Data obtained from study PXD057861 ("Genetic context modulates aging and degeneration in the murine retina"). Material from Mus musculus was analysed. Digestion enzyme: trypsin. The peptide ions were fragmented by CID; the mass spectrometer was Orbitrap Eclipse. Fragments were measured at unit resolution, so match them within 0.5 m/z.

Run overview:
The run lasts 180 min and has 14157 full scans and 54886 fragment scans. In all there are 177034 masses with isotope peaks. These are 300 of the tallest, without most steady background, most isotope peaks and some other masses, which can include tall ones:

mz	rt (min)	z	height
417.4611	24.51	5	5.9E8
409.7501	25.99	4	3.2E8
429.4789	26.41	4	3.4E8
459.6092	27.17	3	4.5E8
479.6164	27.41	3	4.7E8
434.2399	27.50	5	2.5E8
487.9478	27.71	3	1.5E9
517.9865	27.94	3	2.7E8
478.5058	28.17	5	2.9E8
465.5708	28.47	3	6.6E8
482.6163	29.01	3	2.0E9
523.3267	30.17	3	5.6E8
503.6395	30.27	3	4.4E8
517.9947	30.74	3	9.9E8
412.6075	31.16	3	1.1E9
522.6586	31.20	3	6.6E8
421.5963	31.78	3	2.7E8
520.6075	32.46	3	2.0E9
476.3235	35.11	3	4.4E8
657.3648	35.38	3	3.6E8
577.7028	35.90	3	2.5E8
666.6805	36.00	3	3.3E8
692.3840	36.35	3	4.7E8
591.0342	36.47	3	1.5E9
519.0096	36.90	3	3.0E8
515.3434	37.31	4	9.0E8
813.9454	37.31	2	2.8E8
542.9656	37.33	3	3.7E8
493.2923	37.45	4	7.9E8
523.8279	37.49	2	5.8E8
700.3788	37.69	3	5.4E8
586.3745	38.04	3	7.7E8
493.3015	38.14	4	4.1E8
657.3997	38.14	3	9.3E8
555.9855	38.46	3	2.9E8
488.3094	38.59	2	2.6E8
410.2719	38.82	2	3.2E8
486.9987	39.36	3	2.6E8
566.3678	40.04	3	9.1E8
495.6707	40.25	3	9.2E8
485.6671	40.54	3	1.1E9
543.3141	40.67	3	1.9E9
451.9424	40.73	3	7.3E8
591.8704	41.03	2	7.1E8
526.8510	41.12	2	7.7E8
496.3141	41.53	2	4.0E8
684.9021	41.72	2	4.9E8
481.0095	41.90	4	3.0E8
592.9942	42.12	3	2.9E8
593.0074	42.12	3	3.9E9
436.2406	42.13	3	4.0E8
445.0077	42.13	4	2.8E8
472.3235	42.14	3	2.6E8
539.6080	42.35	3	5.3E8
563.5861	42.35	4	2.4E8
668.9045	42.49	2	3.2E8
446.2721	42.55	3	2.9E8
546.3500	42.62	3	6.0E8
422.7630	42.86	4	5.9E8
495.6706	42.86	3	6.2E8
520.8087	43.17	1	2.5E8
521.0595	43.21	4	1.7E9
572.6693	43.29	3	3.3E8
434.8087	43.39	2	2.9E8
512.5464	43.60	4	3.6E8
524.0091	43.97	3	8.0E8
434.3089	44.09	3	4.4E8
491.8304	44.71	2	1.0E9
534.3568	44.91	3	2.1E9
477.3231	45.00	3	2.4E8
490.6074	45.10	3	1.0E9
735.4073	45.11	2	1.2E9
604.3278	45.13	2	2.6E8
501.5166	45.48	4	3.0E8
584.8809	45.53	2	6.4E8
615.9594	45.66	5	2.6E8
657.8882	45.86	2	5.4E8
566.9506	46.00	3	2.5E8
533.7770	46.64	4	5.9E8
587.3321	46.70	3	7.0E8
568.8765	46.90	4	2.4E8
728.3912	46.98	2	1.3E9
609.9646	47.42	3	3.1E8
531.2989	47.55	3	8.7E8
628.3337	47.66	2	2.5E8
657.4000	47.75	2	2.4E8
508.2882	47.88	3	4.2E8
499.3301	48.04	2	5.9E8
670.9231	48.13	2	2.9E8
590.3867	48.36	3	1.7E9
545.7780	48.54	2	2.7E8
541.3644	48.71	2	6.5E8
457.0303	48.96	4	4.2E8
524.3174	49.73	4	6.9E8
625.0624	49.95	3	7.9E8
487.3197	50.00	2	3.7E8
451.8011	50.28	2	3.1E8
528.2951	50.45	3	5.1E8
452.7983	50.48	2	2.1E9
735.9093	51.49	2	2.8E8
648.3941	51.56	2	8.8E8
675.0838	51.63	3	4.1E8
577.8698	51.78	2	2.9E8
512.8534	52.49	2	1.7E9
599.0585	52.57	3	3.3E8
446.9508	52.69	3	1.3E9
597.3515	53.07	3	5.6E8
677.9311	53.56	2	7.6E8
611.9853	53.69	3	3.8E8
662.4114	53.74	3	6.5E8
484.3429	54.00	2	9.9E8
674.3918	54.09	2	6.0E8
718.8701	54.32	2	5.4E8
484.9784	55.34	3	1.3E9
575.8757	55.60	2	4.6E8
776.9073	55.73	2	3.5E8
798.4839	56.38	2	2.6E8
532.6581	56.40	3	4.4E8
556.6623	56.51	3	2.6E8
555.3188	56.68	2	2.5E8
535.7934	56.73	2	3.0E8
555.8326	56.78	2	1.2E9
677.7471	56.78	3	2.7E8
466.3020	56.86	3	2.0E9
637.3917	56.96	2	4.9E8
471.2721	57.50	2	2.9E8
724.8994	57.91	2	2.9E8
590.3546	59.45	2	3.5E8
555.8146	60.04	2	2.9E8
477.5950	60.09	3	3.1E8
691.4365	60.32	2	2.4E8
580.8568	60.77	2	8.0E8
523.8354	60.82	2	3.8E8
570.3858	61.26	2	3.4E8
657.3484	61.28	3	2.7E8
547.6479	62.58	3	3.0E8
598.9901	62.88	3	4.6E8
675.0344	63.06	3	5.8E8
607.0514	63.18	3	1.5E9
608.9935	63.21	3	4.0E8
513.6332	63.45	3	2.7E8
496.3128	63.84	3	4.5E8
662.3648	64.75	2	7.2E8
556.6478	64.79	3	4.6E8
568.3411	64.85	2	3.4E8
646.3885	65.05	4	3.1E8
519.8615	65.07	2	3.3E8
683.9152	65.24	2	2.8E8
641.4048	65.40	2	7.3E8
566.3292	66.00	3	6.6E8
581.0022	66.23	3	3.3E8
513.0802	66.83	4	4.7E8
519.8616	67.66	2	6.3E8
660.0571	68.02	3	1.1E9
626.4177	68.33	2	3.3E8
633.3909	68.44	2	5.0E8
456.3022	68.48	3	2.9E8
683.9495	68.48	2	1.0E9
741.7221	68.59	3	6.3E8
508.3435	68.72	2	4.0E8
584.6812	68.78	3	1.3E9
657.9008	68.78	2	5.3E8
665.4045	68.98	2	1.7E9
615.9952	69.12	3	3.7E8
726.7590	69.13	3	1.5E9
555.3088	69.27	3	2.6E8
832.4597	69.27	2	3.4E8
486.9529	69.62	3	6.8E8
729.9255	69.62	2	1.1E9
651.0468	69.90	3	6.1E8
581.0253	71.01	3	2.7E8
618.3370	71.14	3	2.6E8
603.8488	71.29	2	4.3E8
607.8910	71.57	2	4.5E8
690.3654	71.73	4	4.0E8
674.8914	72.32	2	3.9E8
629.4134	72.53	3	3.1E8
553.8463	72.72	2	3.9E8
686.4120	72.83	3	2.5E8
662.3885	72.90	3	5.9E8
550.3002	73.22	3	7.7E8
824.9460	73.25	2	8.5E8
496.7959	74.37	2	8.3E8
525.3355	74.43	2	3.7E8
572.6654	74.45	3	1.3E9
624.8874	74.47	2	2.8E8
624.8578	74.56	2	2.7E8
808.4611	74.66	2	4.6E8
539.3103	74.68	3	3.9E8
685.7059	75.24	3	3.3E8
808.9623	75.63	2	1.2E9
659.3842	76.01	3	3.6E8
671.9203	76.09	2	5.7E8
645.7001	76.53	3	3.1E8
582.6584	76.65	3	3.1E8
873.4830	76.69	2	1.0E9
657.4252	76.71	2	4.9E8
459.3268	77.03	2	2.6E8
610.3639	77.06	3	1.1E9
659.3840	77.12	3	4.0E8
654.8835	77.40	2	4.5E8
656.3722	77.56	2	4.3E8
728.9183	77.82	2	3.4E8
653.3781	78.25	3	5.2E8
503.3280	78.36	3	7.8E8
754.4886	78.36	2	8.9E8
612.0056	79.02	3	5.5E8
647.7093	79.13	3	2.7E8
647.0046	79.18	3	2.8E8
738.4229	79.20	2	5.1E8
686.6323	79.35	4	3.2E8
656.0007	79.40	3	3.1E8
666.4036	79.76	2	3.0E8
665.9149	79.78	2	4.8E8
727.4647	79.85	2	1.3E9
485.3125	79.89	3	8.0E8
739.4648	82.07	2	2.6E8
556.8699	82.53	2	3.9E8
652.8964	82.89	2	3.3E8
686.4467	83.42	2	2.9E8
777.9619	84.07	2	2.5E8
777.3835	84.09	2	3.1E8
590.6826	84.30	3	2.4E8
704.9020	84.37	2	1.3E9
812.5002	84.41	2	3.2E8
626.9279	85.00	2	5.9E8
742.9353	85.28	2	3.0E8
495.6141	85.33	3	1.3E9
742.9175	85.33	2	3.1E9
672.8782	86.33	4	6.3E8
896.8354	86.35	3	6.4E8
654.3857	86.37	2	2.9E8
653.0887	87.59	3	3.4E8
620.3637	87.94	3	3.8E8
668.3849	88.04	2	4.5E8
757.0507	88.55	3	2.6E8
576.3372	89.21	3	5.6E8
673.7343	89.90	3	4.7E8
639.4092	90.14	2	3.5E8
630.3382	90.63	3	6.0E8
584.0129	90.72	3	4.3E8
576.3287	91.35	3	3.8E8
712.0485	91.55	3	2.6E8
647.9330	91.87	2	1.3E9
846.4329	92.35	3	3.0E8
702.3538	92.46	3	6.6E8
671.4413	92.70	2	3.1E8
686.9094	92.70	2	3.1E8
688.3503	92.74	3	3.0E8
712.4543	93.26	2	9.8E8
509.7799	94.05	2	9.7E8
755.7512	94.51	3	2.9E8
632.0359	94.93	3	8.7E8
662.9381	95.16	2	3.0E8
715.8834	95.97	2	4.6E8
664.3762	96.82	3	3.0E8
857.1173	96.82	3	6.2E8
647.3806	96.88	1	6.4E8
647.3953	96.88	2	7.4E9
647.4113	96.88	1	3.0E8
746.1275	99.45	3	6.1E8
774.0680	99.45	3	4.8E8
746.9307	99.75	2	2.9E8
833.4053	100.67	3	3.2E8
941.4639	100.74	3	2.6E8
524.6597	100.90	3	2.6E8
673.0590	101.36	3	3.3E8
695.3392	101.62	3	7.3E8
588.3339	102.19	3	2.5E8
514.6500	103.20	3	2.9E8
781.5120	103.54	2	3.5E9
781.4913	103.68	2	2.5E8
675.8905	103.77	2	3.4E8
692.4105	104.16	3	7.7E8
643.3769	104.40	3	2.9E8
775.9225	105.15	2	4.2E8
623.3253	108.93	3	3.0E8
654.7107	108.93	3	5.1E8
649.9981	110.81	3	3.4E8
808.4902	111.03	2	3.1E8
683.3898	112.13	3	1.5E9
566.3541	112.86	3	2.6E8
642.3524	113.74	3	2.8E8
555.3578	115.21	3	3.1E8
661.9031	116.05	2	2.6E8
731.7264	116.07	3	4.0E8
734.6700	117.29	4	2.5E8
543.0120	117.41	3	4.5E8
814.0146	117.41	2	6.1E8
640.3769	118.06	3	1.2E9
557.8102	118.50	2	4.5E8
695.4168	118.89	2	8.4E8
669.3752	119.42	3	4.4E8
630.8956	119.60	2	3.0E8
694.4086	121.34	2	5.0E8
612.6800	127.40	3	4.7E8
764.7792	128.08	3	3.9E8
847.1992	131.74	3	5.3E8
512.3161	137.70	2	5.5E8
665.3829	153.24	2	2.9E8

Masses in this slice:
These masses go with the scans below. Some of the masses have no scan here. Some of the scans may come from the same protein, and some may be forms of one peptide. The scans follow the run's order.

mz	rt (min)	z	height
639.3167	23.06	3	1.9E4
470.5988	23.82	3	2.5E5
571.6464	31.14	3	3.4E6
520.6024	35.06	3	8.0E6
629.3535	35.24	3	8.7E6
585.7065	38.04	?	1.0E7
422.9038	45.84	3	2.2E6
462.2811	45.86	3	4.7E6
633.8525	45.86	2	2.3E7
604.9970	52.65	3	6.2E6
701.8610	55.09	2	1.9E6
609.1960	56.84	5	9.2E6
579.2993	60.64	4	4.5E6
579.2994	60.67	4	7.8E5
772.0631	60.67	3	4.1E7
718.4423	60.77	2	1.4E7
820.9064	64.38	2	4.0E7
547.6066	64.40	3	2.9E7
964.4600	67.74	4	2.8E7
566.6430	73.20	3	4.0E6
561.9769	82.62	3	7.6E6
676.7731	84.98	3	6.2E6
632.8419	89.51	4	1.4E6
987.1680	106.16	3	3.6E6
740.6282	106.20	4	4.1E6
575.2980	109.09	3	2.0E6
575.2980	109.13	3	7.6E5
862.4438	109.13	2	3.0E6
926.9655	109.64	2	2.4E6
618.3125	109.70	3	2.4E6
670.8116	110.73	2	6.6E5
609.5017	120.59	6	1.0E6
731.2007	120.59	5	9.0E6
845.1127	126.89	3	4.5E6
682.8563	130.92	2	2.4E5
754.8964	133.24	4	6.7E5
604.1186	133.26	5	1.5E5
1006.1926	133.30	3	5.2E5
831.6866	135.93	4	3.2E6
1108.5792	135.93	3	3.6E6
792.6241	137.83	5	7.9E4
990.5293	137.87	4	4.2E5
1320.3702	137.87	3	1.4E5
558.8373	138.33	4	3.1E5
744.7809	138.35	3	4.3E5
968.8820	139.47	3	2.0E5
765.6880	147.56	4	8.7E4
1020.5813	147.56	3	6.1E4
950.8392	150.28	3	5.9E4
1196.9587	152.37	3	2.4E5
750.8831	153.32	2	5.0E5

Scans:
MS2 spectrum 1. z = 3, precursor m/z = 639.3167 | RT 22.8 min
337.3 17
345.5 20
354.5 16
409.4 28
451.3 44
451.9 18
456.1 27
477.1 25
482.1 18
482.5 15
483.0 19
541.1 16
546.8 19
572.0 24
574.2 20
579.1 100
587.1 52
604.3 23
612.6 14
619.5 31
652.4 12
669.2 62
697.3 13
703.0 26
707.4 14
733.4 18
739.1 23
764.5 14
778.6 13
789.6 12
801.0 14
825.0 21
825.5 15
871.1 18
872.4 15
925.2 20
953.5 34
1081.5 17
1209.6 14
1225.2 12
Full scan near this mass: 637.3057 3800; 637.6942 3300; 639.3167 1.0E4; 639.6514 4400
Call: [+42.0106]-M[+15.9949]NHQQQQQQQQK[+304.2071], 95%
Source protein: Ubiquitin carboxyl-terminal hydrolase 7 (Usp7, Q6A4J8)
Peak labels:
* 579.1 = y2
* 669.2 = b10++
* 451.3 = y1
* 953.5 = b7
* 477.1 = b7++
* 546.8 = y6++
* 733.4 = b11++
* 1081.5 = b8
* 354.5 = y3++
* 541.1 = b8++ or a4
* 482.5 = y5++
* 1209.6 = b9
* 707.4 = y3
* 697.3 = b5

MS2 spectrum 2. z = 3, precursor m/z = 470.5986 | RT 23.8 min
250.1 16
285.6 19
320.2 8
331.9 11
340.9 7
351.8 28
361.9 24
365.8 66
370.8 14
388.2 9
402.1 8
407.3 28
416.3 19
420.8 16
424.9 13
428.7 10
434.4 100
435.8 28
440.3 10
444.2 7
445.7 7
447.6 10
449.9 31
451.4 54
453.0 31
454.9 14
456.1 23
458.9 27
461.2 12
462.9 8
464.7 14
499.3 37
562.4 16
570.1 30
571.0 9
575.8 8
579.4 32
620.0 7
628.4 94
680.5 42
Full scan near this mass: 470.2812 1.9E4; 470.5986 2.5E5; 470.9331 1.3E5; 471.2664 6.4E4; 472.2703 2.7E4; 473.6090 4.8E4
Call: [+304.2071]-GHAC[+57.0215]TQK[+304.2071], 99%
Source protein: Fructose-bisphosphate aldolase A (Aldoa, P05064)
Peak labels:
* 365.8 = b4++
* 451.4 = y1
* 680.5 = y3
* 499.3 = b2
* 579.4 = y2
* 407.3 = b5-H2O++
* 416.3 = b5++
* 420.8 = y4++
* 464.7 = precursor-H2O+++
* 340.9 = y3++

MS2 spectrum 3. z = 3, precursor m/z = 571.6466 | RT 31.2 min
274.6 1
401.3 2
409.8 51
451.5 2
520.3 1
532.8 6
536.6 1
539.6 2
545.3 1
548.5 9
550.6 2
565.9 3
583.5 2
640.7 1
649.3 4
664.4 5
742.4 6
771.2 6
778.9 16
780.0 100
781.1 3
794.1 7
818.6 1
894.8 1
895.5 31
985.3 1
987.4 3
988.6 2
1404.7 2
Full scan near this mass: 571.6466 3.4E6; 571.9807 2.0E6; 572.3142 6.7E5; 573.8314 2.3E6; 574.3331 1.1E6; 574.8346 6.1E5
Call: [+304.2071]-SQEMDNRPK[+304.2071], 99%
Source protein: Adaptin ear-binding coat-associated protein 1 (Necap1, Q9CR95)
Peak labels:
* 409.8 = y4++
* 895.5 = b5
* 548.5 = y2
* 532.8 = y6++
* 649.3 = b3
* 565.9 = precursor-H2O+++
* 583.5 = b7++
* 818.6 = y4

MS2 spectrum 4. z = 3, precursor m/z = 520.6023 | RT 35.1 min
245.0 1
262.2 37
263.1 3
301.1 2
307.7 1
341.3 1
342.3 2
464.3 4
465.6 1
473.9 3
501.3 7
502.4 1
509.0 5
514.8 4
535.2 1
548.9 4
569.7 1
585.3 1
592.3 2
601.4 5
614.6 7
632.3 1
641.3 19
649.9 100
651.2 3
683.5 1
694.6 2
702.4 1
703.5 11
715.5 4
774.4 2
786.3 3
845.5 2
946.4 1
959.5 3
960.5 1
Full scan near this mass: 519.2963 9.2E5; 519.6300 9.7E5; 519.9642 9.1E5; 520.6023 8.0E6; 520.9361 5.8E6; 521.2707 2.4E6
Call: [+304.2071]-PVLC[+57.0215]ANHSDSR, 99%
Source protein: Beta-crystallin A2 (Cryba2, Q9JJV1)
Peak labels:
* 649.9 = b9++
* 262.2 = y2
* 641.3 = b9-NH3++ or b9-H2O++
* 501.3 = b2
* 614.6 = b3
* 601.4 = y5
* 514.8 = precursor-H2O+++
* 548.9 = b7++
* 464.3 = y4
* 715.5 = y6
* 473.9 = y8++
* 786.3 = y7
* 959.5 = b6
* 845.5 = b5
* 946.4 = y8
* 960.5 = b6 M+1
* 502.4 = b2 M+1

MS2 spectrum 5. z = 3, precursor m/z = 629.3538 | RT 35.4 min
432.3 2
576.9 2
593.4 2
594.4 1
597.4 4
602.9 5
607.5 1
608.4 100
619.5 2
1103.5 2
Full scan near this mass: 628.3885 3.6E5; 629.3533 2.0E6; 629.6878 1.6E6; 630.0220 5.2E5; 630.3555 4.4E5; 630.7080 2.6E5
Call: no confident match

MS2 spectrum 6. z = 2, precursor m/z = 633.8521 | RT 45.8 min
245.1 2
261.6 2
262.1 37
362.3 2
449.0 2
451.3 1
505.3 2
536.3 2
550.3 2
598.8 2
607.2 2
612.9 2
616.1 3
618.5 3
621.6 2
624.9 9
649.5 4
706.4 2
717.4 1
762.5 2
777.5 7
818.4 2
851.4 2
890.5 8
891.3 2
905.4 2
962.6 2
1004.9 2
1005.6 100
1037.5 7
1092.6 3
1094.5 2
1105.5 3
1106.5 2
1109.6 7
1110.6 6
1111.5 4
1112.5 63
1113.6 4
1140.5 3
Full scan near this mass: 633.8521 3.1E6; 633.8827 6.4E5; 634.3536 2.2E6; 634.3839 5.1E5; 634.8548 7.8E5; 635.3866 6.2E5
Call: [+304.2071]-GSSIGAIDSR, 99%
Source protein: Citrate synthase, mitochondrial (Cs, Q9CZU6)
Peak labels:
* 1005.6 = b8
* 262.1 = y2
* 624.9 = precursor-H2O++
* 890.5 = b7
* 777.5 = b6
* 649.5 = b4
* 618.5 = y6
* 1092.6 = b9
* 891.3 = b7 M+1
* 706.4 = b5
* 245.1 = y2-NH3
* 818.4 = y8
* 362.3 = b1
* 536.3 = b3

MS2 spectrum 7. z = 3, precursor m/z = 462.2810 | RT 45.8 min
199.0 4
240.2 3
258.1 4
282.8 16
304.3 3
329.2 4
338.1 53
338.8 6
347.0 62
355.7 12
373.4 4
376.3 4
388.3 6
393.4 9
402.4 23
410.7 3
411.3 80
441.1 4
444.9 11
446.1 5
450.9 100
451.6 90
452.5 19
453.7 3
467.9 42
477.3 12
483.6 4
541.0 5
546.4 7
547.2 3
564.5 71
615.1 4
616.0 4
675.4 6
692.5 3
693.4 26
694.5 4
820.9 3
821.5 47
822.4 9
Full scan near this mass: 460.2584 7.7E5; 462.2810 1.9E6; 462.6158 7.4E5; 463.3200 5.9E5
Call: [+304.2071]-STAEQLK[+304.2071], 65%; alternatively [+304.2071]-ATQTDIK[+304.2071], 5%
Source protein: Hmmr protein (Hmmr, Q8VDR2), if the peptide is right
Peak labels for the leading candidate:
* 451.6 = y1
* 411.3 = y4++ or b5++
* 564.5 = y2
* 347.0 = y3++ or b4++
* 821.5 = y4 or b5
* 467.9 = b6++
* 693.4 = b4
* 402.4 = b5-H2O++ or y4-H2O++
* 452.5 = y1 M+1
* 282.8 = y2++ or b3++
* 694.5 = b4 M+1
* 692.5 = y3

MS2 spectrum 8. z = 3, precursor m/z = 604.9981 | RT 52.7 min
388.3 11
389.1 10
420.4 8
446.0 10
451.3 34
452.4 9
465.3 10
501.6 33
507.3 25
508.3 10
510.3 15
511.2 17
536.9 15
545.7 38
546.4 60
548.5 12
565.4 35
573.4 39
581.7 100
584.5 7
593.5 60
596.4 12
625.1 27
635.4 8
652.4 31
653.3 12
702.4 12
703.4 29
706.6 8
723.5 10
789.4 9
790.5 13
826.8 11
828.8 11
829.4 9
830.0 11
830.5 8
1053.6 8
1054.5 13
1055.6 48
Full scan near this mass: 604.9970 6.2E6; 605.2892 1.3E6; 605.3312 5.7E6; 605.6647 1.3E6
Call: [+304.2071]-C[+57.0215]PLNTEAASNK[+304.2071], 90%
Source protein: AP-1 complex subunit beta-1 (Ap1b1, O35643)
Peak labels:
* 581.7 = b8++
* 545.7 = b7++
* 565.4 = y2
* 451.3 = y1
* 501.6 = b6-H2O++
* 652.4 = y3
* 625.1 = b9++
* 510.3 = b6++
* 536.9 = b7-H2O++
* 653.3 = y3 M+1
* 465.3 = b1
* 446.0 = b5++
* 723.5 = y4
* 789.4 = b4
* 452.4 = y1 M+1
* 635.4 = y3-NH3
* 706.6 = y4-NH3

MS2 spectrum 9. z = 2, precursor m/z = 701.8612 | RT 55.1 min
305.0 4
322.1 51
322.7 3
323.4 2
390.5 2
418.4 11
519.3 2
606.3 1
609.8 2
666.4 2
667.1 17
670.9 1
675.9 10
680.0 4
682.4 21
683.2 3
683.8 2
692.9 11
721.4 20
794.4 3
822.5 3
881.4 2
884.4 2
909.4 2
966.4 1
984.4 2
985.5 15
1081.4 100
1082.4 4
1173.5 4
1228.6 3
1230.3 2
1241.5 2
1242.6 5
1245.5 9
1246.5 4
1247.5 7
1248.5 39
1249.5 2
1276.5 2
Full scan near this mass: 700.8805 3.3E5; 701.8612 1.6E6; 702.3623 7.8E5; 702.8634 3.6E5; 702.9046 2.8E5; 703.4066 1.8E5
Call: [+304.2071]-ITSDTSGDFR, 99%
Source protein: Annexin A1 (Anxa1, P10107)
Peak labels:
* 1081.4 = b8
* 322.1 = y2
* 682.4 = y6
* 721.4 = b4
* 985.5 = y9
* 692.9 = precursor-H2O++
* 418.4 = b1
* 1082.4 = b8 M+1
* 822.5 = b5
* 1228.6 = b9
* 683.2 = y6 M+1
* 884.4 = y8

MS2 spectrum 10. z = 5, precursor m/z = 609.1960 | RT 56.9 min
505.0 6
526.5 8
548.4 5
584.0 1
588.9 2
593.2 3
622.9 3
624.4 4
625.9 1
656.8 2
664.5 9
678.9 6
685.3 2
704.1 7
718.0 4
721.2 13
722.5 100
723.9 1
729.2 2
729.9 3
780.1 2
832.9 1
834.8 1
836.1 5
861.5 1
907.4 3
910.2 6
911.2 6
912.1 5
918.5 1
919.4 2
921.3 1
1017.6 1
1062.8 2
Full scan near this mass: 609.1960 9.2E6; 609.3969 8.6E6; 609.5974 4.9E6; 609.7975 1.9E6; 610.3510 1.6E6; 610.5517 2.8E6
Call: [+304.2071]-LSAK[+304.2071]PAPAK[+304.2071]VDAK[+304.2071]PK[+304.2071], 98%
Source protein: Non-histone chromosomal protein HMG-14 (Hmgn1, P18608)
Peak labels:
* 526.5 = y4++
* 505.0 = b4++
* 678.9 = y11+++
* 622.9 = y9+++
* 588.9 = b6++

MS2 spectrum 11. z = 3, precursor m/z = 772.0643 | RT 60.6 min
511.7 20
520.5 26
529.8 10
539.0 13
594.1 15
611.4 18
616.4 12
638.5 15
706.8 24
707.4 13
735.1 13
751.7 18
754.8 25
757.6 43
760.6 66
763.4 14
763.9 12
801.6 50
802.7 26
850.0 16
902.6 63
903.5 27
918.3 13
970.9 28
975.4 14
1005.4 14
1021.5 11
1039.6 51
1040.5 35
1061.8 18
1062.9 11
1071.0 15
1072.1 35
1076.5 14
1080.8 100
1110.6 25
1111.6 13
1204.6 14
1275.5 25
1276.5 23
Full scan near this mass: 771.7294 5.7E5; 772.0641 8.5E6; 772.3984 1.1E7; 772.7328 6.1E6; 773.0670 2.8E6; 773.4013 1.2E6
Call: [+304.2071]-TYSDFGTQAHTGQLQSIR, 99%
Source protein: Beta-crystallin A2 (Cryba2, Q9JJV1)
Peak labels:
* 902.6 = y8
* 1039.6 = y9
* 801.6 = y7
* 757.6 = b11++
* 1040.5 = y9 M+1
* 970.9 = b15++
* 903.5 = y8 M+1
* 520.5 = y9++
* 802.7 = y7 M+1
* 1275.5 = b9
* 1110.6 = y10
* 706.8 = b10++
* 1276.5 = b9 M+1
* 850.0 = b13++
* 638.5 = b9++ or b3-H2O
* 1204.6 = b8
* 1076.5 = b7
* 975.4 = b6
* 918.3 = b5
* 1111.6 = y10 M+1
* 616.4 = y5

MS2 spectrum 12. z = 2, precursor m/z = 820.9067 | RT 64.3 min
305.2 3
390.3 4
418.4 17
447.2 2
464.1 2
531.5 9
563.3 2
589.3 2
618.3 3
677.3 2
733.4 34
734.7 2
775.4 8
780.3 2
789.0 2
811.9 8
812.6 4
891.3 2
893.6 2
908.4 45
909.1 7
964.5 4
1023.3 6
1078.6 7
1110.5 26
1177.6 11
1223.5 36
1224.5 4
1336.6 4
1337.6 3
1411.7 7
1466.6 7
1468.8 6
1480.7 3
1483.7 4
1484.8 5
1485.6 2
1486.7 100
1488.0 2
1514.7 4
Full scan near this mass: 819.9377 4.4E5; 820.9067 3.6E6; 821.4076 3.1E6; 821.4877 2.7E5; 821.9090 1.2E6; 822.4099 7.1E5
Call: [+304.2071]-LLSDC[+57.0215]ANVC[+57.0215]ER, 99%
Source protein: Beta-crystallin A2 (Cryba2, Q9JJV1)
Peak labels:
* 908.4 = y7
* 1223.5 = y10
* 733.4 = b4
* 1110.5 = y9
* 418.4 = b1
* 1177.6 = b8
* 531.5 = b2
* 811.9 = precursor-H2O++
* 1466.6 = b10
* 1078.6 = b7
* 1023.3 = y8
* 390.3 = a1
* 1224.5 = y10 M+1
* 964.5 = b6
* 618.3 = b3
* 893.6 = b5
* 891.3 = y7-NH3
* 563.3 = y4
* 677.3 = y5
* 464.1 = y3

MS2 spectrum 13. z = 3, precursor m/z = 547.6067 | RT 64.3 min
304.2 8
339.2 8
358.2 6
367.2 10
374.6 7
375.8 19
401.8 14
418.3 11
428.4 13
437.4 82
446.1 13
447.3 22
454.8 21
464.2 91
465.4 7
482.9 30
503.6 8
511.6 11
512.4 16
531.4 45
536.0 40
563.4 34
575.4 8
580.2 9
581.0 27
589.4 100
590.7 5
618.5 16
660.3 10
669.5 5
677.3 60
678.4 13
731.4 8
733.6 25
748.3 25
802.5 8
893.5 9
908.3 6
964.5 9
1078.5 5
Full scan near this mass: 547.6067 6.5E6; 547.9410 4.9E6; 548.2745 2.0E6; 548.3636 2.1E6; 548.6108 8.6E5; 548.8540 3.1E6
Same neutral mass as scan 12, at another charge and at about the same time. Recurring here: scan 12's b4, b5, b6, b7, y3, y4, y5 and y7.
Call: [+304.2071]-LLSDC[+57.0215]ANVC[+57.0215]ER, 99%
Source protein: Beta-crystallin A2 (Cryba2, Q9JJV1)
Peak labels:
* 589.4 = b8++
* 464.2 = y3
* 677.3 = y5
* 531.4 = b2
* 563.4 = y4
* 482.9 = b6++
* 748.3 = y6
* 733.6 = b4
* 447.3 = b5++ or y3-NH3
* 454.8 = y7++
* 618.5 = b3
* 512.4 = y8++
* 678.4 = y5 M+1
* 418.3 = b1
* 367.2 = b4++
* 660.3 = y5-NH3 or b9-H2O++
* 964.5 = b6
* 893.5 = b5
* 731.4 = y6-NH3
* 339.2 = y5++
* 304.2 = y2
* 465.4 = y3 M+1
* 374.6 = y6++
* 908.3 = y7
* 1078.5 = b7
* 669.5 = b9++

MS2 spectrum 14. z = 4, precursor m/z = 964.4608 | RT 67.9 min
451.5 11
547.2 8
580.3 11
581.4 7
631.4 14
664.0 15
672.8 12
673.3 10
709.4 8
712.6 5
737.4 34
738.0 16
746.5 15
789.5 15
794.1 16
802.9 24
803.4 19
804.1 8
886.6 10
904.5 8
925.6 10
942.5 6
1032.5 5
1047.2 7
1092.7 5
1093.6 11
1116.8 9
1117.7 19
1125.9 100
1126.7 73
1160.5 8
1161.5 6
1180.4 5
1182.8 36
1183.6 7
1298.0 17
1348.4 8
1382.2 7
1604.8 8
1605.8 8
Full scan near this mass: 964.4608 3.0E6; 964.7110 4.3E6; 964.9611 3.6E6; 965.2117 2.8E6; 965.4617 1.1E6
Call: [+304.2071]-QADVADQQTTELPAEN[+0.9840]GETENQSPASEEEK[+304.2071], 60%; alternatively [+304.2071]-QADVADQQTTELPAENGETEN[+0.9840]QSPASEEEK[+304.2071], 15%
Source protein: Non-histone chromosomal protein HMG-14 (Hmgn1, P18608), if the peptide is right
Peak labels for the leading candidate:
* 1125.9 = y18++
* 1182.8 = y19++
* 802.9 = b12++
* 1298.0 = y21++
* 746.5 = b11++
* 789.5 = b5
* 631.4 = b9++
* 451.5 = y1
* 1093.6 = y7
* 580.3 = y2
* 886.6 = b6-H2O
* 925.6 = y5
* 547.2 = y7++
* 904.5 = b6
* 1605.8 = b12 M+1
* 709.4 = y3
* 1348.4 = y22++
* 1160.5 = b8
* 1604.8 = b12
* 1161.5 = b8 M+1
* 942.5 = b15-H2O++
* 1032.5 = b7

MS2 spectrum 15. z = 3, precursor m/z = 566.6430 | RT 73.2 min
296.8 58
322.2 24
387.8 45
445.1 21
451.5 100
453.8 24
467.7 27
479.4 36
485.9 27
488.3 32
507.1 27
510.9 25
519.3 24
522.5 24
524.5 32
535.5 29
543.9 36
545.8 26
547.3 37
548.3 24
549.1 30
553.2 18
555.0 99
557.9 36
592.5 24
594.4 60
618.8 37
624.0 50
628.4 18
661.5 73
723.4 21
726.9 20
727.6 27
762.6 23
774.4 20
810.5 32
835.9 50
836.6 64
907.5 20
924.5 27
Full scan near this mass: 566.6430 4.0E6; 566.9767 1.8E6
Call: [+304.2071]-AITALNSESNFAR, 99%
Source protein: Citrate synthase, mitochondrial (Cs, Q9CZU6)
Peak labels:
* 555.0 = y10++
* 661.5 = b4
* 594.4 = y5
* 543.9 = b8-H2O++
* 479.4 = b7-H2O++
* 488.3 = b7++
* 810.5 = y7
* 924.5 = y8
* 519.3 = y9++
* 453.8 = y8-H2O++
* 762.6 = b12++
* 723.4 = y6
* 445.1 = b6++
* 726.9 = b11++
* 907.5 = y8-NH3
* 553.2 = b8++

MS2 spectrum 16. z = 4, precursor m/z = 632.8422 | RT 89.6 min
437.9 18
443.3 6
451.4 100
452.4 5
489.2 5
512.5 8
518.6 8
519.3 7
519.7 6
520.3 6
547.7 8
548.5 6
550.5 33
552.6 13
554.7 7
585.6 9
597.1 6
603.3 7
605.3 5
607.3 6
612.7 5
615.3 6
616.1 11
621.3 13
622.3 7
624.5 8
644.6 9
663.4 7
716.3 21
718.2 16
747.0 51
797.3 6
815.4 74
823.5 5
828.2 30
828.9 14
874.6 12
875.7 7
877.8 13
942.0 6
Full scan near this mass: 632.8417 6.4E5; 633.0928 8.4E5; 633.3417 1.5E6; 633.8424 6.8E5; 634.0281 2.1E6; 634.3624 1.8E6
Call: [+304.2071]-QITQVYGFYDEC[+57.0215]LRK[+304.2071], 90%
Source protein: Serine/threonine-protein phosphatase 2A catalytic subunit alpha isoform (Ppp2ca, P63330) (or a close relative)
Peak labels:
* 451.4 = y1
* 828.2 = y10++
* 437.9 = b5++
* 718.2 = y8++
* 552.6 = y10+++
* 621.3 = b8++
* 877.8 = y11++
* 874.6 = b5
* 644.6 = y7++
* 585.6 = y11+++
* 547.7 = b7++
* 875.7 = b5 M+1
* 607.3 = y2
* 452.4 = y1 M+1

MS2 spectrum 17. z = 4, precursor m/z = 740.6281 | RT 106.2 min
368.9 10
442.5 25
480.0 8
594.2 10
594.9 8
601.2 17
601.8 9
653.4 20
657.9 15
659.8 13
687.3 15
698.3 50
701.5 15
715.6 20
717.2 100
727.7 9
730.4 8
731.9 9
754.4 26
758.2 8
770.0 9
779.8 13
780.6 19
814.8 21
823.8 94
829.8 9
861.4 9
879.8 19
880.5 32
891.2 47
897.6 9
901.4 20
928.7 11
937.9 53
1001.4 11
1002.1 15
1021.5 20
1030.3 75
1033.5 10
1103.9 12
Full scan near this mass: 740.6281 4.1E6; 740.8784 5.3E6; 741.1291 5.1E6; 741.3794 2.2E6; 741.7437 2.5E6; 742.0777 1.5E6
Call: [+304.2071]-GAGYTFGQDISETFNHANGLTLVSR, 90%
Source protein: Serine/threonine-protein phosphatase 2A catalytic subunit alpha isoform (Ppp2ca, P63330) (or a close relative)
Peak labels:
* 823.8 = y15++
* 1030.3 = y19++
* 937.9 = y17++
* 754.4 = b5
* 715.6 = y13++
* 653.4 = b4
* 901.4 = b6
* 687.3 = y19+++
* 779.8 = y14++
* 1103.9 = y20++
* 770.0 = y21+++
* 480.0 = b7++

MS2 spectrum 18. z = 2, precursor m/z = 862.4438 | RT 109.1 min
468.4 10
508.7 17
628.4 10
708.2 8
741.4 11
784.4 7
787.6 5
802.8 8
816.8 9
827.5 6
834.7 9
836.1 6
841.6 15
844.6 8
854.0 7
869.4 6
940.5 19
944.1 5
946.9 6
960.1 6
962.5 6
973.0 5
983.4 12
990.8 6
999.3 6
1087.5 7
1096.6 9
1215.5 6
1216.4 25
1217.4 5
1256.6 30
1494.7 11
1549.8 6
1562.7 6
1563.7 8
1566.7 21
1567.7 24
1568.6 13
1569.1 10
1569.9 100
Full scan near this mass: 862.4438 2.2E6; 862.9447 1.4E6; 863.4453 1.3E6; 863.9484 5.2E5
Call: [+304.2071]-YC[+57.0215]IQAFESFVR, 99%
Source protein: Cullin-associated NEDD8-dissociated protein 1 (Cand1, Q6ZQ38)
Peak labels:
* 1256.6 = y10
* 940.5 = b5
* 841.6 = a4
* 983.4 = y8
* 741.4 = b3
* 468.4 = b1
* 628.4 = b2
* 1096.6 = y9
* 784.4 = y6
* 1087.5 = b6
* 869.4 = b4
* 1549.8 = b10

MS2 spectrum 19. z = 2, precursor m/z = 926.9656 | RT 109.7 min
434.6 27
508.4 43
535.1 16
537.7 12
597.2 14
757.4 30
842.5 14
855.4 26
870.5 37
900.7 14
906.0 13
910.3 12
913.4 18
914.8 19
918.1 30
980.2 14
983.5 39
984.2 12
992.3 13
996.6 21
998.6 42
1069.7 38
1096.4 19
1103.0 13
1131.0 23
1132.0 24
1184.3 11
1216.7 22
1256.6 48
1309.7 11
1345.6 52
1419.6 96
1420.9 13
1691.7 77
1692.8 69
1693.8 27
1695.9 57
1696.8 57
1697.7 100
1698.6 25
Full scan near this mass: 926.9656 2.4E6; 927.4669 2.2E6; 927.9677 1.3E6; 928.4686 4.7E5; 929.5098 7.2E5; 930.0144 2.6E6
Compared with scan 18, this peptide measures about 129.04 Da heavier. The peaks in common include scan 18's y8, y9 and y10. Moved by the same mass: scan 18's b1 to 597.2 (b2 here), b2 to 757.4 (b3 here), b3 to 870.5 (b4 here), b4 to 998.6 (b5 here), b5 to 1069.7 (b6 here).
Call: [+304.2071]-EYC[+57.0215]IQAFESFVR, 99%
Source protein: Cullin-associated NEDD8-dissociated protein 1 (Cand1, Q6ZQ38)
Peak labels:
* 1419.6 = y11
* 1345.6 = b8
* 1256.6 = y10
* 508.4 = y4
* 998.6 = b5
* 983.5 = y8
* 1069.7 = b6
* 870.5 = b4
* 918.1 = precursor-H2O++
* 757.4 = b3
* 855.4 = y7
* 1216.7 = b7
* 1096.4 = y9
* 597.2 = b2
* 842.5 = a4

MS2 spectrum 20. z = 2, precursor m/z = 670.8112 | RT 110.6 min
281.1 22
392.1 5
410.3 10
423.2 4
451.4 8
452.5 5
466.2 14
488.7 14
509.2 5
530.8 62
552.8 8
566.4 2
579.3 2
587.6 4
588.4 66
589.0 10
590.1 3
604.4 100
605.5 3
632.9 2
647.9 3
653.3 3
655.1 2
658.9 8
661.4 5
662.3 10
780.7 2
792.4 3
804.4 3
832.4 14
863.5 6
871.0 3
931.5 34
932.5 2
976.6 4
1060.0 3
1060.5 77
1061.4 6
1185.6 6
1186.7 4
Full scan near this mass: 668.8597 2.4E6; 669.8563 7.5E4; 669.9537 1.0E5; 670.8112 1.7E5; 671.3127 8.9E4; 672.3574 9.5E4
Call: [+304.2071]-GFC[+57.0215]YVEFD, 98%
Source protein: Eukaryotic translation initiation factor 4H (Eif4h, Q9WUK2)
Peak labels:
* 1060.5 = b6
* 931.5 = b5
* 281.1 = y2
* 832.4 = b4 or y6
* 410.3 = y3
* 1061.4 = b6 M+1
* 392.1 = y3-H2O
* 804.4 = a4
* 932.5 = b5 M+1

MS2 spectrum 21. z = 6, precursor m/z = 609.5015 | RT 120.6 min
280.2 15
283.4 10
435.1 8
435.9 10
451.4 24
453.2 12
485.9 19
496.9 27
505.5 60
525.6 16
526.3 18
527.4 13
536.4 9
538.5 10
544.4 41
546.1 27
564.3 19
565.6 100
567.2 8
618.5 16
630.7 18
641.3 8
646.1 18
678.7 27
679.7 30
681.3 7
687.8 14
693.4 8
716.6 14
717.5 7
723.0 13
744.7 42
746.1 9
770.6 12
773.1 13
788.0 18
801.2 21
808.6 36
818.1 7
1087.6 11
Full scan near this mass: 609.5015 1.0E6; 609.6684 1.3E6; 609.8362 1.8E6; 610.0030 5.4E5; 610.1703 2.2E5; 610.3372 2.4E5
Call: [+304.2071]-TVPPAVTGVTFLSGGQSEEEASINLNAINK[+304.2071], 90%
Source protein: Fructose-bisphosphate aldolase A (Aldoa, P05064)
Peak labels:
* 565.6 = y2
* 505.5 = b2
* 744.7 = b12++
* 546.1 = y7++
* 678.7 = y3
* 451.4 = y1
* 646.1 = y9++
* 770.6 = b5
* 283.4 = y2++
* 746.1 = y11++

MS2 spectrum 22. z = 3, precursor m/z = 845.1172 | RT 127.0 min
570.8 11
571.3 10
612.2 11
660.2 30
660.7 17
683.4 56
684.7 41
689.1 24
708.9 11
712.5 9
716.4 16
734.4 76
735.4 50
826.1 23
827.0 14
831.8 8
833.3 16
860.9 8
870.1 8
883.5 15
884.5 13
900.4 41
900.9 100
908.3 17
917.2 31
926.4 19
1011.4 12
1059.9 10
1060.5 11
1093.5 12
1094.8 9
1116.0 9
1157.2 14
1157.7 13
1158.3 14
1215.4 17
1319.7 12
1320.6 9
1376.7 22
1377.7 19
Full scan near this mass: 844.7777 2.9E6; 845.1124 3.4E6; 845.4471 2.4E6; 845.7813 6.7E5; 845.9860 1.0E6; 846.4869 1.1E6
Call: [+304.2071]-GGGGGGSPGPTAGPEPLSLPGILHF, 90%
Source protein: Striatin-4 (Strn4, P58404)
Peak labels:
* 900.9 = y18++
* 734.4 = b7
* 683.4 = y6
* 917.2 = b19-H2O++
* 660.2 = y12++
* 689.1 = y13++
* 826.1 = b17++
* 1376.7 = y13
* 1377.7 = y13 M+1
* 926.4 = b19++
* 716.4 = b7-H2O
* 883.5 = y8
* 1157.7 = b12
* 1093.5 = y10
* 1319.7 = y12
* 1059.9 = b22++
* 1320.6 = y12 M+1
* 1116.0 = b23++

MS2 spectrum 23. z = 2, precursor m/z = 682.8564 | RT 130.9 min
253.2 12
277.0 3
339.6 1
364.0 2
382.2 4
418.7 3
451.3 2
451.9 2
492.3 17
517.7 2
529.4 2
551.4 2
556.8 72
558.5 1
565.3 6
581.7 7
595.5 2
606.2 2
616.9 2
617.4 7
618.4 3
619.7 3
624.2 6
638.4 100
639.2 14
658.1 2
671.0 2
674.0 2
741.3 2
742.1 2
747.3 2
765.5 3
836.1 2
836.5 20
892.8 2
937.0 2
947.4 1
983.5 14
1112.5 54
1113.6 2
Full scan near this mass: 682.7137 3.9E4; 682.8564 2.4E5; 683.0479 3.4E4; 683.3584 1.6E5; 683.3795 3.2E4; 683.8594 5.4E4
Call: [+304.2071]-IAEFAFEYA, 99%
Source protein: Isocitrate dehydrogenase [NAD] subunit alpha, mitochondrial (Idh3a, Q9D6R2)
Peak labels:
* 1112.5 = b7
* 836.5 = b5
* 983.5 = b6
* 253.2 = y2
* 382.2 = y3
* 618.4 = b3
* 765.5 = b4
* 529.4 = y4
* 747.3 = y6
* 1113.6 = b7 M+1

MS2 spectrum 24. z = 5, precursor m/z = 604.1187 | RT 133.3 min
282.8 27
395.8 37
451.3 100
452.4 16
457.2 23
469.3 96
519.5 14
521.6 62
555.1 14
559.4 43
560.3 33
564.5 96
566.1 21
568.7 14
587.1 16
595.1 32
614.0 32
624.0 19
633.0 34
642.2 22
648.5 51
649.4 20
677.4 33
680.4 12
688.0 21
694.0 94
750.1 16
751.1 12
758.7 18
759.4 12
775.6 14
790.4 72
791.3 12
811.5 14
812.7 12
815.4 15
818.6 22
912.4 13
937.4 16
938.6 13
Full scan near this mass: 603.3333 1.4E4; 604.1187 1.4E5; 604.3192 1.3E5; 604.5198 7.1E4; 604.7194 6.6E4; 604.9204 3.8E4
Call: [+304.2071]-DVSALFPDVVNC[+57.0215]MQTDNLELK[+304.2071], 90%
Source protein: AP-1 complex subunit beta-1 (Ap1b1, O35643)
Peak labels:
* 451.3 = y1
* 564.5 = y2
* 790.4 = b5
* 633.0 = y8++
* 677.4 = b4
* 282.8 = y2++
* 452.4 = y1 M+1
* 937.4 = b6
* 519.5 = b2
* 811.5 = b12++
* 791.3 = b5 M+1

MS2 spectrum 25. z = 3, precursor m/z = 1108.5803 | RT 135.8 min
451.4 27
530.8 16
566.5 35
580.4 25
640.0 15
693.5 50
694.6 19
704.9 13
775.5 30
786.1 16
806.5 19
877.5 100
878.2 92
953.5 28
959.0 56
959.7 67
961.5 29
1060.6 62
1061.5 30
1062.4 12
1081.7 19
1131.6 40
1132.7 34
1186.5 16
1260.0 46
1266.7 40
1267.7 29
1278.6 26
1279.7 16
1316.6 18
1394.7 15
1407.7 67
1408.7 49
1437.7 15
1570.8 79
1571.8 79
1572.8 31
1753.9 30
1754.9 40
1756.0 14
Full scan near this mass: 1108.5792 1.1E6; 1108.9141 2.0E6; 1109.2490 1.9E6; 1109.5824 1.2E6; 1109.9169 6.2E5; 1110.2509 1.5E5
Call: [+304.2071]-VENGAWVAFEYPDFQGQQFILEK[+304.2071], 99%
Source protein: Beta-crystallin A2 (Cryba2, Q9JJV1)
Peak labels:
* 877.5 = y12++
* 1571.8 = b11 M+1
* 1570.8 = b11
* 1407.7 = b10
* 1060.6 = b7
* 959.0 = y13++
* 693.5 = y3
* 1408.7 = b10 M+1
* 1260.0 = b19++
* 1266.7 = y8
* 1754.9 = y12 M+1
* 1131.6 = b8
* 566.5 = b8++
* 1753.9 = y12
* 775.5 = b5
* 1061.5 = b7 M+1
* 1267.7 = y8 M+1
* 961.5 = b6
* 953.5 = y5
* 451.4 = y1
* 1278.6 = b9
* 580.4 = y2
* 1081.7 = y6
* 694.6 = y3 M+1
* 806.5 = y4
* 1316.6 = b20++
* 786.1 = b11++
* 1186.5 = b18++
* 1279.7 = b9 M+1
* 530.8 = b7++
* 1394.7 = y9
* 1437.7 = b22++
* 640.0 = b9++

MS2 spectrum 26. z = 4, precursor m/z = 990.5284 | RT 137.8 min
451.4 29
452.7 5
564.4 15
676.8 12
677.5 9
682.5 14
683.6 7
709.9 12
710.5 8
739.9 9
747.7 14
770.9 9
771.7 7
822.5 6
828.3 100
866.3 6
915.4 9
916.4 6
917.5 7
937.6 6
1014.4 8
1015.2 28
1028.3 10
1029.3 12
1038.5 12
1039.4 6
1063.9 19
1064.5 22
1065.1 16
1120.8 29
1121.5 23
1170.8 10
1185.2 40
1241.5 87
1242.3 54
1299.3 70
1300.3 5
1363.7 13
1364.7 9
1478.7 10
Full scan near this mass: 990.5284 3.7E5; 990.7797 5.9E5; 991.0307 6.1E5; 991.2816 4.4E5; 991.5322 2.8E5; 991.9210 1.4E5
Call: [+304.2071]-LTRPGSSYFNLNPFEVLQIDPEVTDEEIK[+304.2071], 90%
Source protein: DnaJ homolog subfamily C member 8 (Dnajc8, Q6NZB0)
Peak labels:
* 828.3 = b12++
* 1241.5 = b19++
* 1120.8 = b17++
* 451.4 = y1
* 1064.5 = b16++
* 564.4 = y2
* 682.5 = y9++
* 1363.7 = y9
* 1038.5 = y6
* 1478.7 = y10
* 1364.7 = y9 M+1
* 770.9 = b11++
* 739.9 = y10++
* 1014.4 = b15++
* 822.5 = y4
* 1039.4 = y6 M+1
* 937.6 = y5

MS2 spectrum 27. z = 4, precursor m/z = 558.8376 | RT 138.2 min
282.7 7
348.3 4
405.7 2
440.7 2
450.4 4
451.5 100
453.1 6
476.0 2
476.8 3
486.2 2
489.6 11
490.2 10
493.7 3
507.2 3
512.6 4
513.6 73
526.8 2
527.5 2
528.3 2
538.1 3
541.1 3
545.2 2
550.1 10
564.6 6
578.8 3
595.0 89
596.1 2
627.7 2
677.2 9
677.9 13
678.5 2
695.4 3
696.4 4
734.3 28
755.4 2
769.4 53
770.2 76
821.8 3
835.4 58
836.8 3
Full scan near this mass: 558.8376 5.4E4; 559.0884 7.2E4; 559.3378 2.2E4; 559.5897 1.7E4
Call: [+304.2071]-ALTGHLEEVVLAMLK[+304.2071], 99%
Source protein: Annexin A1 (Anxa1, P10107)
Peak labels:
* 451.5 = y1
* 835.4 = b13++
* 769.4 = b12++
* 734.3 = b11++
* 489.6 = b2
* 490.2 = y6++
* 564.6 = y2
* 678.5 = y3-NH3

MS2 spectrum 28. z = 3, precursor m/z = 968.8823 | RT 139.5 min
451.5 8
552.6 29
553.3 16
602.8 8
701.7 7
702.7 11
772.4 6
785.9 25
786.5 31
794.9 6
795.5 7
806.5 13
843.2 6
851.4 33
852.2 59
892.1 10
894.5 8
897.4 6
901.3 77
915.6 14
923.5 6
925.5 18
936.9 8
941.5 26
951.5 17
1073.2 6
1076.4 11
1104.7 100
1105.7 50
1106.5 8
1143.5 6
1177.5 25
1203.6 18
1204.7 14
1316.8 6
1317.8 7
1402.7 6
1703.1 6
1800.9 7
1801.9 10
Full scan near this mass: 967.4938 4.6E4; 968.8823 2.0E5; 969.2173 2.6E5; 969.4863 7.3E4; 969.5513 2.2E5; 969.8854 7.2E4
Call: [+304.2071]-VVNLNGELGDSWIVPLDNLTK[+304.2071], 99%
Source protein: Podocalyxin (Podxl, Q9R0M4)
Peak labels:
* 1104.7 = y7
* 901.3 = b14++
* 1105.7 = y7 M+1
* 851.4 = b13++
* 1177.5 = b19++
* 785.9 = b12-H2O++
* 1203.6 = y8
* 553.3 = y7++
* 1204.7 = y8 M+1
* 892.1 = b14-H2O++
* 451.5 = y1 or b6++
* 894.5 = y5
* 602.8 = y8++
* 795.5 = y11++
* 701.7 = b11++
* 1800.9 = b14
* 1143.5 = b8
* 794.9 = b12++
* 1316.8 = y9
* 1402.7 = b11

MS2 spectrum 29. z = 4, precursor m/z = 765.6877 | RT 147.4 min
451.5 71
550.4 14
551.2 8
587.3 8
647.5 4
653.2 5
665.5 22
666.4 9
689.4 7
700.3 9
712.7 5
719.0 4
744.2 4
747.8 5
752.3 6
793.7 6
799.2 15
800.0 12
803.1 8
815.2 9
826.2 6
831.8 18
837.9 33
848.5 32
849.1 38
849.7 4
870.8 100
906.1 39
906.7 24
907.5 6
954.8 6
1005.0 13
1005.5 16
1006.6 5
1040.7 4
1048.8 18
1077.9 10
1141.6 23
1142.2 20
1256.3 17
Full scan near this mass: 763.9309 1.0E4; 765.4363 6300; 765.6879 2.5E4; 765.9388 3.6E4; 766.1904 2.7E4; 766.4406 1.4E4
Call: [+304.2071]-LLFDIPVFHPLVDPTSGELDVK[+304.2071], 99%
Source protein: AKT-interacting protein (Aktip, Q64362)
Peak labels:
* 451.5 = y1
* 906.1 = y14++ or b13++
* 837.9 = y13++
* 848.5 = b12++
* 906.7 = b5
* 1141.6 = b18++
* 665.5 = y3
* 1048.8 = b16++
* 1005.5 = b15++
* 799.2 = b11++
* 550.4 = y2
* 1077.9 = y17++
* 666.4 = y3 M+1
* 793.7 = b4
* 954.8 = b14++
* 647.5 = y3-H2O
* 719.0 = y17+++

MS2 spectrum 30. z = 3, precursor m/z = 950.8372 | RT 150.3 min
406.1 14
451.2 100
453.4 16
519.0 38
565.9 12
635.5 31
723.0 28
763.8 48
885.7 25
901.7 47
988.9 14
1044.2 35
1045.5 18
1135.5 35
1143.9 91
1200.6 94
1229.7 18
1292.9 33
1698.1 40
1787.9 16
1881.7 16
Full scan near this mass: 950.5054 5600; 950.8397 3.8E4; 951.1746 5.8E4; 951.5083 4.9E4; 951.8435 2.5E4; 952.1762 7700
Call: unidentified

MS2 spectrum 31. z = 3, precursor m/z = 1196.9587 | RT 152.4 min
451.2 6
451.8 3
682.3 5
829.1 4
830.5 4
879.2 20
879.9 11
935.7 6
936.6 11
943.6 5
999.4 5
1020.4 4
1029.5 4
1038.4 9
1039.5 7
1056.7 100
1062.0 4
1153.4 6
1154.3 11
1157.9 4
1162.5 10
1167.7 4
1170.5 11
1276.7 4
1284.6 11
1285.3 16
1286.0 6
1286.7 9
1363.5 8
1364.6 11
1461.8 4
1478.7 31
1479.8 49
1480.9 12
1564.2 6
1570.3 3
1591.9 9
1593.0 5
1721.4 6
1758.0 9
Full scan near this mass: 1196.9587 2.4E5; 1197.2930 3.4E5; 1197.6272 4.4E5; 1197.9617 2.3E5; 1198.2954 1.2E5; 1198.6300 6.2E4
Relative to scan 26, this peptide measures about 370.23 Da lighter. The peaks in common include scan 26's y1, y6 and y9++. Shifted by that mass, divided by the ion's charge: that scan's b16++ to 879.2 (b13++ here), b17++ to 935.7 (b14++ here).
Call: [+304.2071]-PGSSYFNLNPFEVLQIDPEVTDEEIK[+304.2071], 90%
Source protein: DnaJ homolog subfamily C member 8 (Dnajc8, Q6NZB0)
Peak labels:
* 1478.7 = y10 or y22++
* 879.2 = b13++
* 1284.6 = b9
* 1364.6 = b10-NH3
* 1170.5 = b8
* 1162.5 = b18++
* 1591.9 = y11
* 1038.4 = y6
* 935.7 = b14++
* 451.2 = y1
* 1593.0 = y11 M+1
* 999.4 = b15++
* 682.3 = y9++
* 1029.5 = a7
* 1461.8 = y10-NH3
* 1020.4 = y6-H2O

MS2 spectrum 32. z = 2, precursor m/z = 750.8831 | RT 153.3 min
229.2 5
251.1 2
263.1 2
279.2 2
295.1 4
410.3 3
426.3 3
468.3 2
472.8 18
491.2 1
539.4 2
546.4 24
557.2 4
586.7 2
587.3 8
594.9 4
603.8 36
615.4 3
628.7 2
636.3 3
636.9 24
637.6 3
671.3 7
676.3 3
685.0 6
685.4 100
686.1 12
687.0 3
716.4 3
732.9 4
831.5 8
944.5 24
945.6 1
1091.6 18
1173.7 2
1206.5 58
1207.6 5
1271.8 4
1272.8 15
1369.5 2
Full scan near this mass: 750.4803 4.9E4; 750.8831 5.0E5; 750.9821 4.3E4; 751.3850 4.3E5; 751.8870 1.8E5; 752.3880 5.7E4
Call: [+304.2071]-YFTDLFDYL, 99%
Source protein: Serine/threonine-protein phosphatase 2A catalytic subunit alpha isoform (Ppp2ca, P63330) (or a close relative)
Peak labels:
* 1206.5 = b7
* 944.5 = b5
* 1091.6 = b6
* 587.3 = a2
* 831.5 = b4
* 1207.6 = b7 M+1
* 295.1 = y2
* 557.2 = y4
* 410.3 = y3
* 615.4 = b2
* 716.4 = b3
* 539.4 = y4-H2O
* 468.3 = b1
* 945.6 = b5 M+1

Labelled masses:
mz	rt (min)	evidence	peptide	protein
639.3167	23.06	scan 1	[+42.0106]-M[+15.9949]NHQQQQQQQQK[+304.2071]	Usp7
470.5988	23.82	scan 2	[+304.2071]-GHAC[+57.0215]TQK[+304.2071]	Aldoa
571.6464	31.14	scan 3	[+304.2071]-SQEMDNRPK[+304.2071]	Necap1
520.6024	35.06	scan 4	[+304.2071]-PVLC[+57.0215]ANHSDSR	Cryba2
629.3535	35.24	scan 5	no label	-
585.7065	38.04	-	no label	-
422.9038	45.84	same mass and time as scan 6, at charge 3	[+304.2071]-GSSIGAIDSR	Cs
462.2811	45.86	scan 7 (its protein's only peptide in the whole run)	[+304.2071]-STAEQLK[+304.2071] (uncertain)	Hmmr, if the peptide is right (rests on one peptide)
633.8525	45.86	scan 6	[+304.2071]-GSSIGAIDSR	Cs
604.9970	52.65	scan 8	[+304.2071]-C[+57.0215]PLNTEAASNK[+304.2071]	Ap1b1
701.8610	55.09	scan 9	[+304.2071]-ITSDTSGDFR	Anxa1
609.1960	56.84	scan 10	[+304.2071]-LSAK[+304.2071]PAPAK[+304.2071]VDAK[+304.2071]PK[+304.2071]	Hmgn1
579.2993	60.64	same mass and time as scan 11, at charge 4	[+304.2071]-TYSDFGTQAHTGQLQSIR	Cryba2
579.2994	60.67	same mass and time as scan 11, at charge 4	[+304.2071]-TYSDFGTQAHTGQLQSIR	Cryba2
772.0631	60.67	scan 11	[+304.2071]-TYSDFGTQAHTGQLQSIR	Cryba2
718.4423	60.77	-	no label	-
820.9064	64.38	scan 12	[+304.2071]-LLSDC[+57.0215]ANVC[+57.0215]ER	Cryba2
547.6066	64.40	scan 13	[+304.2071]-LLSDC[+57.0215]ANVC[+57.0215]ER	Cryba2
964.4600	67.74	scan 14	[+304.2071]-QADVADQQTTELPAEN[+0.9840]GETENQSPASEEEK[+304.2071] (uncertain)	Hmgn1, if the peptide is right
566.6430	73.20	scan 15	[+304.2071]-AITALNSESNFAR	Cs
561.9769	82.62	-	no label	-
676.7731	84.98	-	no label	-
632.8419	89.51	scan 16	[+304.2071]-QITQVYGFYDEC[+57.0215]LRK[+304.2071]	Ppp2ca (or a close relative)
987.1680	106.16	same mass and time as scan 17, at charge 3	[+304.2071]-GAGYTFGQDISETFNHANGLTLVSR	Ppp2ca (or a close relative)
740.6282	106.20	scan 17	[+304.2071]-GAGYTFGQDISETFNHANGLTLVSR	Ppp2ca (or a close relative)
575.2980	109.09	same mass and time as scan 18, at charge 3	[+304.2071]-YC[+57.0215]IQAFESFVR	Cand1
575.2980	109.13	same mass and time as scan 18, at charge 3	[+304.2071]-YC[+57.0215]IQAFESFVR	Cand1
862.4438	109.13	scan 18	[+304.2071]-YC[+57.0215]IQAFESFVR	Cand1
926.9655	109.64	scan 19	[+304.2071]-EYC[+57.0215]IQAFESFVR	Cand1
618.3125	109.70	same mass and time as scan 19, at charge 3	[+304.2071]-EYC[+57.0215]IQAFESFVR	Cand1
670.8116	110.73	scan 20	[+304.2071]-GFC[+57.0215]YVEFD	Eif4h
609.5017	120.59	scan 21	[+304.2071]-TVPPAVTGVTFLSGGQSEEEASINLNAINK[+304.2071]	Aldoa
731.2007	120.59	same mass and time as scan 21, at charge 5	[+304.2071]-TVPPAVTGVTFLSGGQSEEEASINLNAINK[+304.2071]	Aldoa
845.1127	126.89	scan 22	[+304.2071]-GGGGGGSPGPTAGPEPLSLPGILHF	Strn4
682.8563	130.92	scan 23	[+304.2071]-IAEFAFEYA	Idh3a
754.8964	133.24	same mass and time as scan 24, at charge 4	[+304.2071]-DVSALFPDVVNC[+57.0215]MQTDNLELK[+304.2071]	Ap1b1
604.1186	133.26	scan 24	[+304.2071]-DVSALFPDVVNC[+57.0215]MQTDNLELK[+304.2071]	Ap1b1
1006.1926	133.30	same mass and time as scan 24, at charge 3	[+304.2071]-DVSALFPDVVNC[+57.0215]MQTDNLELK[+304.2071]	Ap1b1
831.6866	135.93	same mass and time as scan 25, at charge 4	[+304.2071]-VENGAWVAFEYPDFQGQQFILEK[+304.2071]	Cryba2
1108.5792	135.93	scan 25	[+304.2071]-VENGAWVAFEYPDFQGQQFILEK[+304.2071]	Cryba2
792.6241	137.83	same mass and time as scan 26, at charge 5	[+304.2071]-LTRPGSSYFNLNPFEVLQIDPEVTDEEIK[+304.2071]	Dnajc8
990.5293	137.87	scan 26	[+304.2071]-LTRPGSSYFNLNPFEVLQIDPEVTDEEIK[+304.2071]	Dnajc8
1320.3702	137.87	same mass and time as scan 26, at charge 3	[+304.2071]-LTRPGSSYFNLNPFEVLQIDPEVTDEEIK[+304.2071]	Dnajc8
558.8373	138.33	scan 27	[+304.2071]-ALTGHLEEVVLAMLK[+304.2071]	Anxa1
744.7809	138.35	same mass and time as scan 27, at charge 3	[+304.2071]-ALTGHLEEVVLAMLK[+304.2071]	Anxa1
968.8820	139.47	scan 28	[+304.2071]-VVNLNGELGDSWIVPLDNLTK[+304.2071]	Podxl
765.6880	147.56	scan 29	[+304.2071]-LLFDIPVFHPLVDPTSGELDVK[+304.2071]	Aktip
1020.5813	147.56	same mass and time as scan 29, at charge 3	[+304.2071]-LLFDIPVFHPLVDPTSGELDVK[+304.2071]	Aktip
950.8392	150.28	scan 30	no label	-
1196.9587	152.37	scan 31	[+304.2071]-PGSSYFNLNPFEVLQIDPEVTDEEIK[+304.2071]	Dnajc8
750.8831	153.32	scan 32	[+304.2071]-YFTDLFDYL	Ppp2ca (or a close relative)

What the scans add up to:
- Scans 2 and 21: 2 peptides of Fructose-bisphosphate aldolase A (Aldoa, P05064). These scans cover residues 237-243 and 260-289 of its 364 residues.
- Scans 4, 11, 12, 13 and 25: 4 peptides of Beta-crystallin A2 (Cryba2, Q9JJV1). These scans cover residues 29-39, 50-72, 97-107 and 176-193 of its 197 residues.
- Scans 6 and 15: 2 peptides of Citrate synthase, mitochondrial (Cs, Q9CZU6). These scans cover residues 171-183 and 224-233 of its 464 residues.
- Scans 8 and 24: 2 peptides of AP-1 complex subunit beta-1 (Ap1b1, O35643). These scans cover residues 46-66 and 863-873 of its 943 residues.
- Scans 9 and 27: 2 peptides of Annexin A1 (Anxa1, P10107). These scans cover residues 99-113 and 168-177 of its 346 residues.
- Scans 16, 17 and 32: 3 peptides of Serine/threonine-protein phosphatase 2A catalytic subunit alpha isoform (Ppp2ca, P63330). These scans cover residues 122-136, 145-153 and 215-239 of its 309 residues. Each could also come from a close relative.
- Scans 18 and 19: 2 peptides of Cullin-associated NEDD8-dissociated protein 1 (Cand1, Q6ZQ38). These scans cover residues 273-284 of its 1230 residues.
- Scans 26 and 31: 2 peptides of DnaJ homolog subfamily C member 8 (Dnajc8, Q6NZB0). These scans cover residues 46-74 of its 253 residues.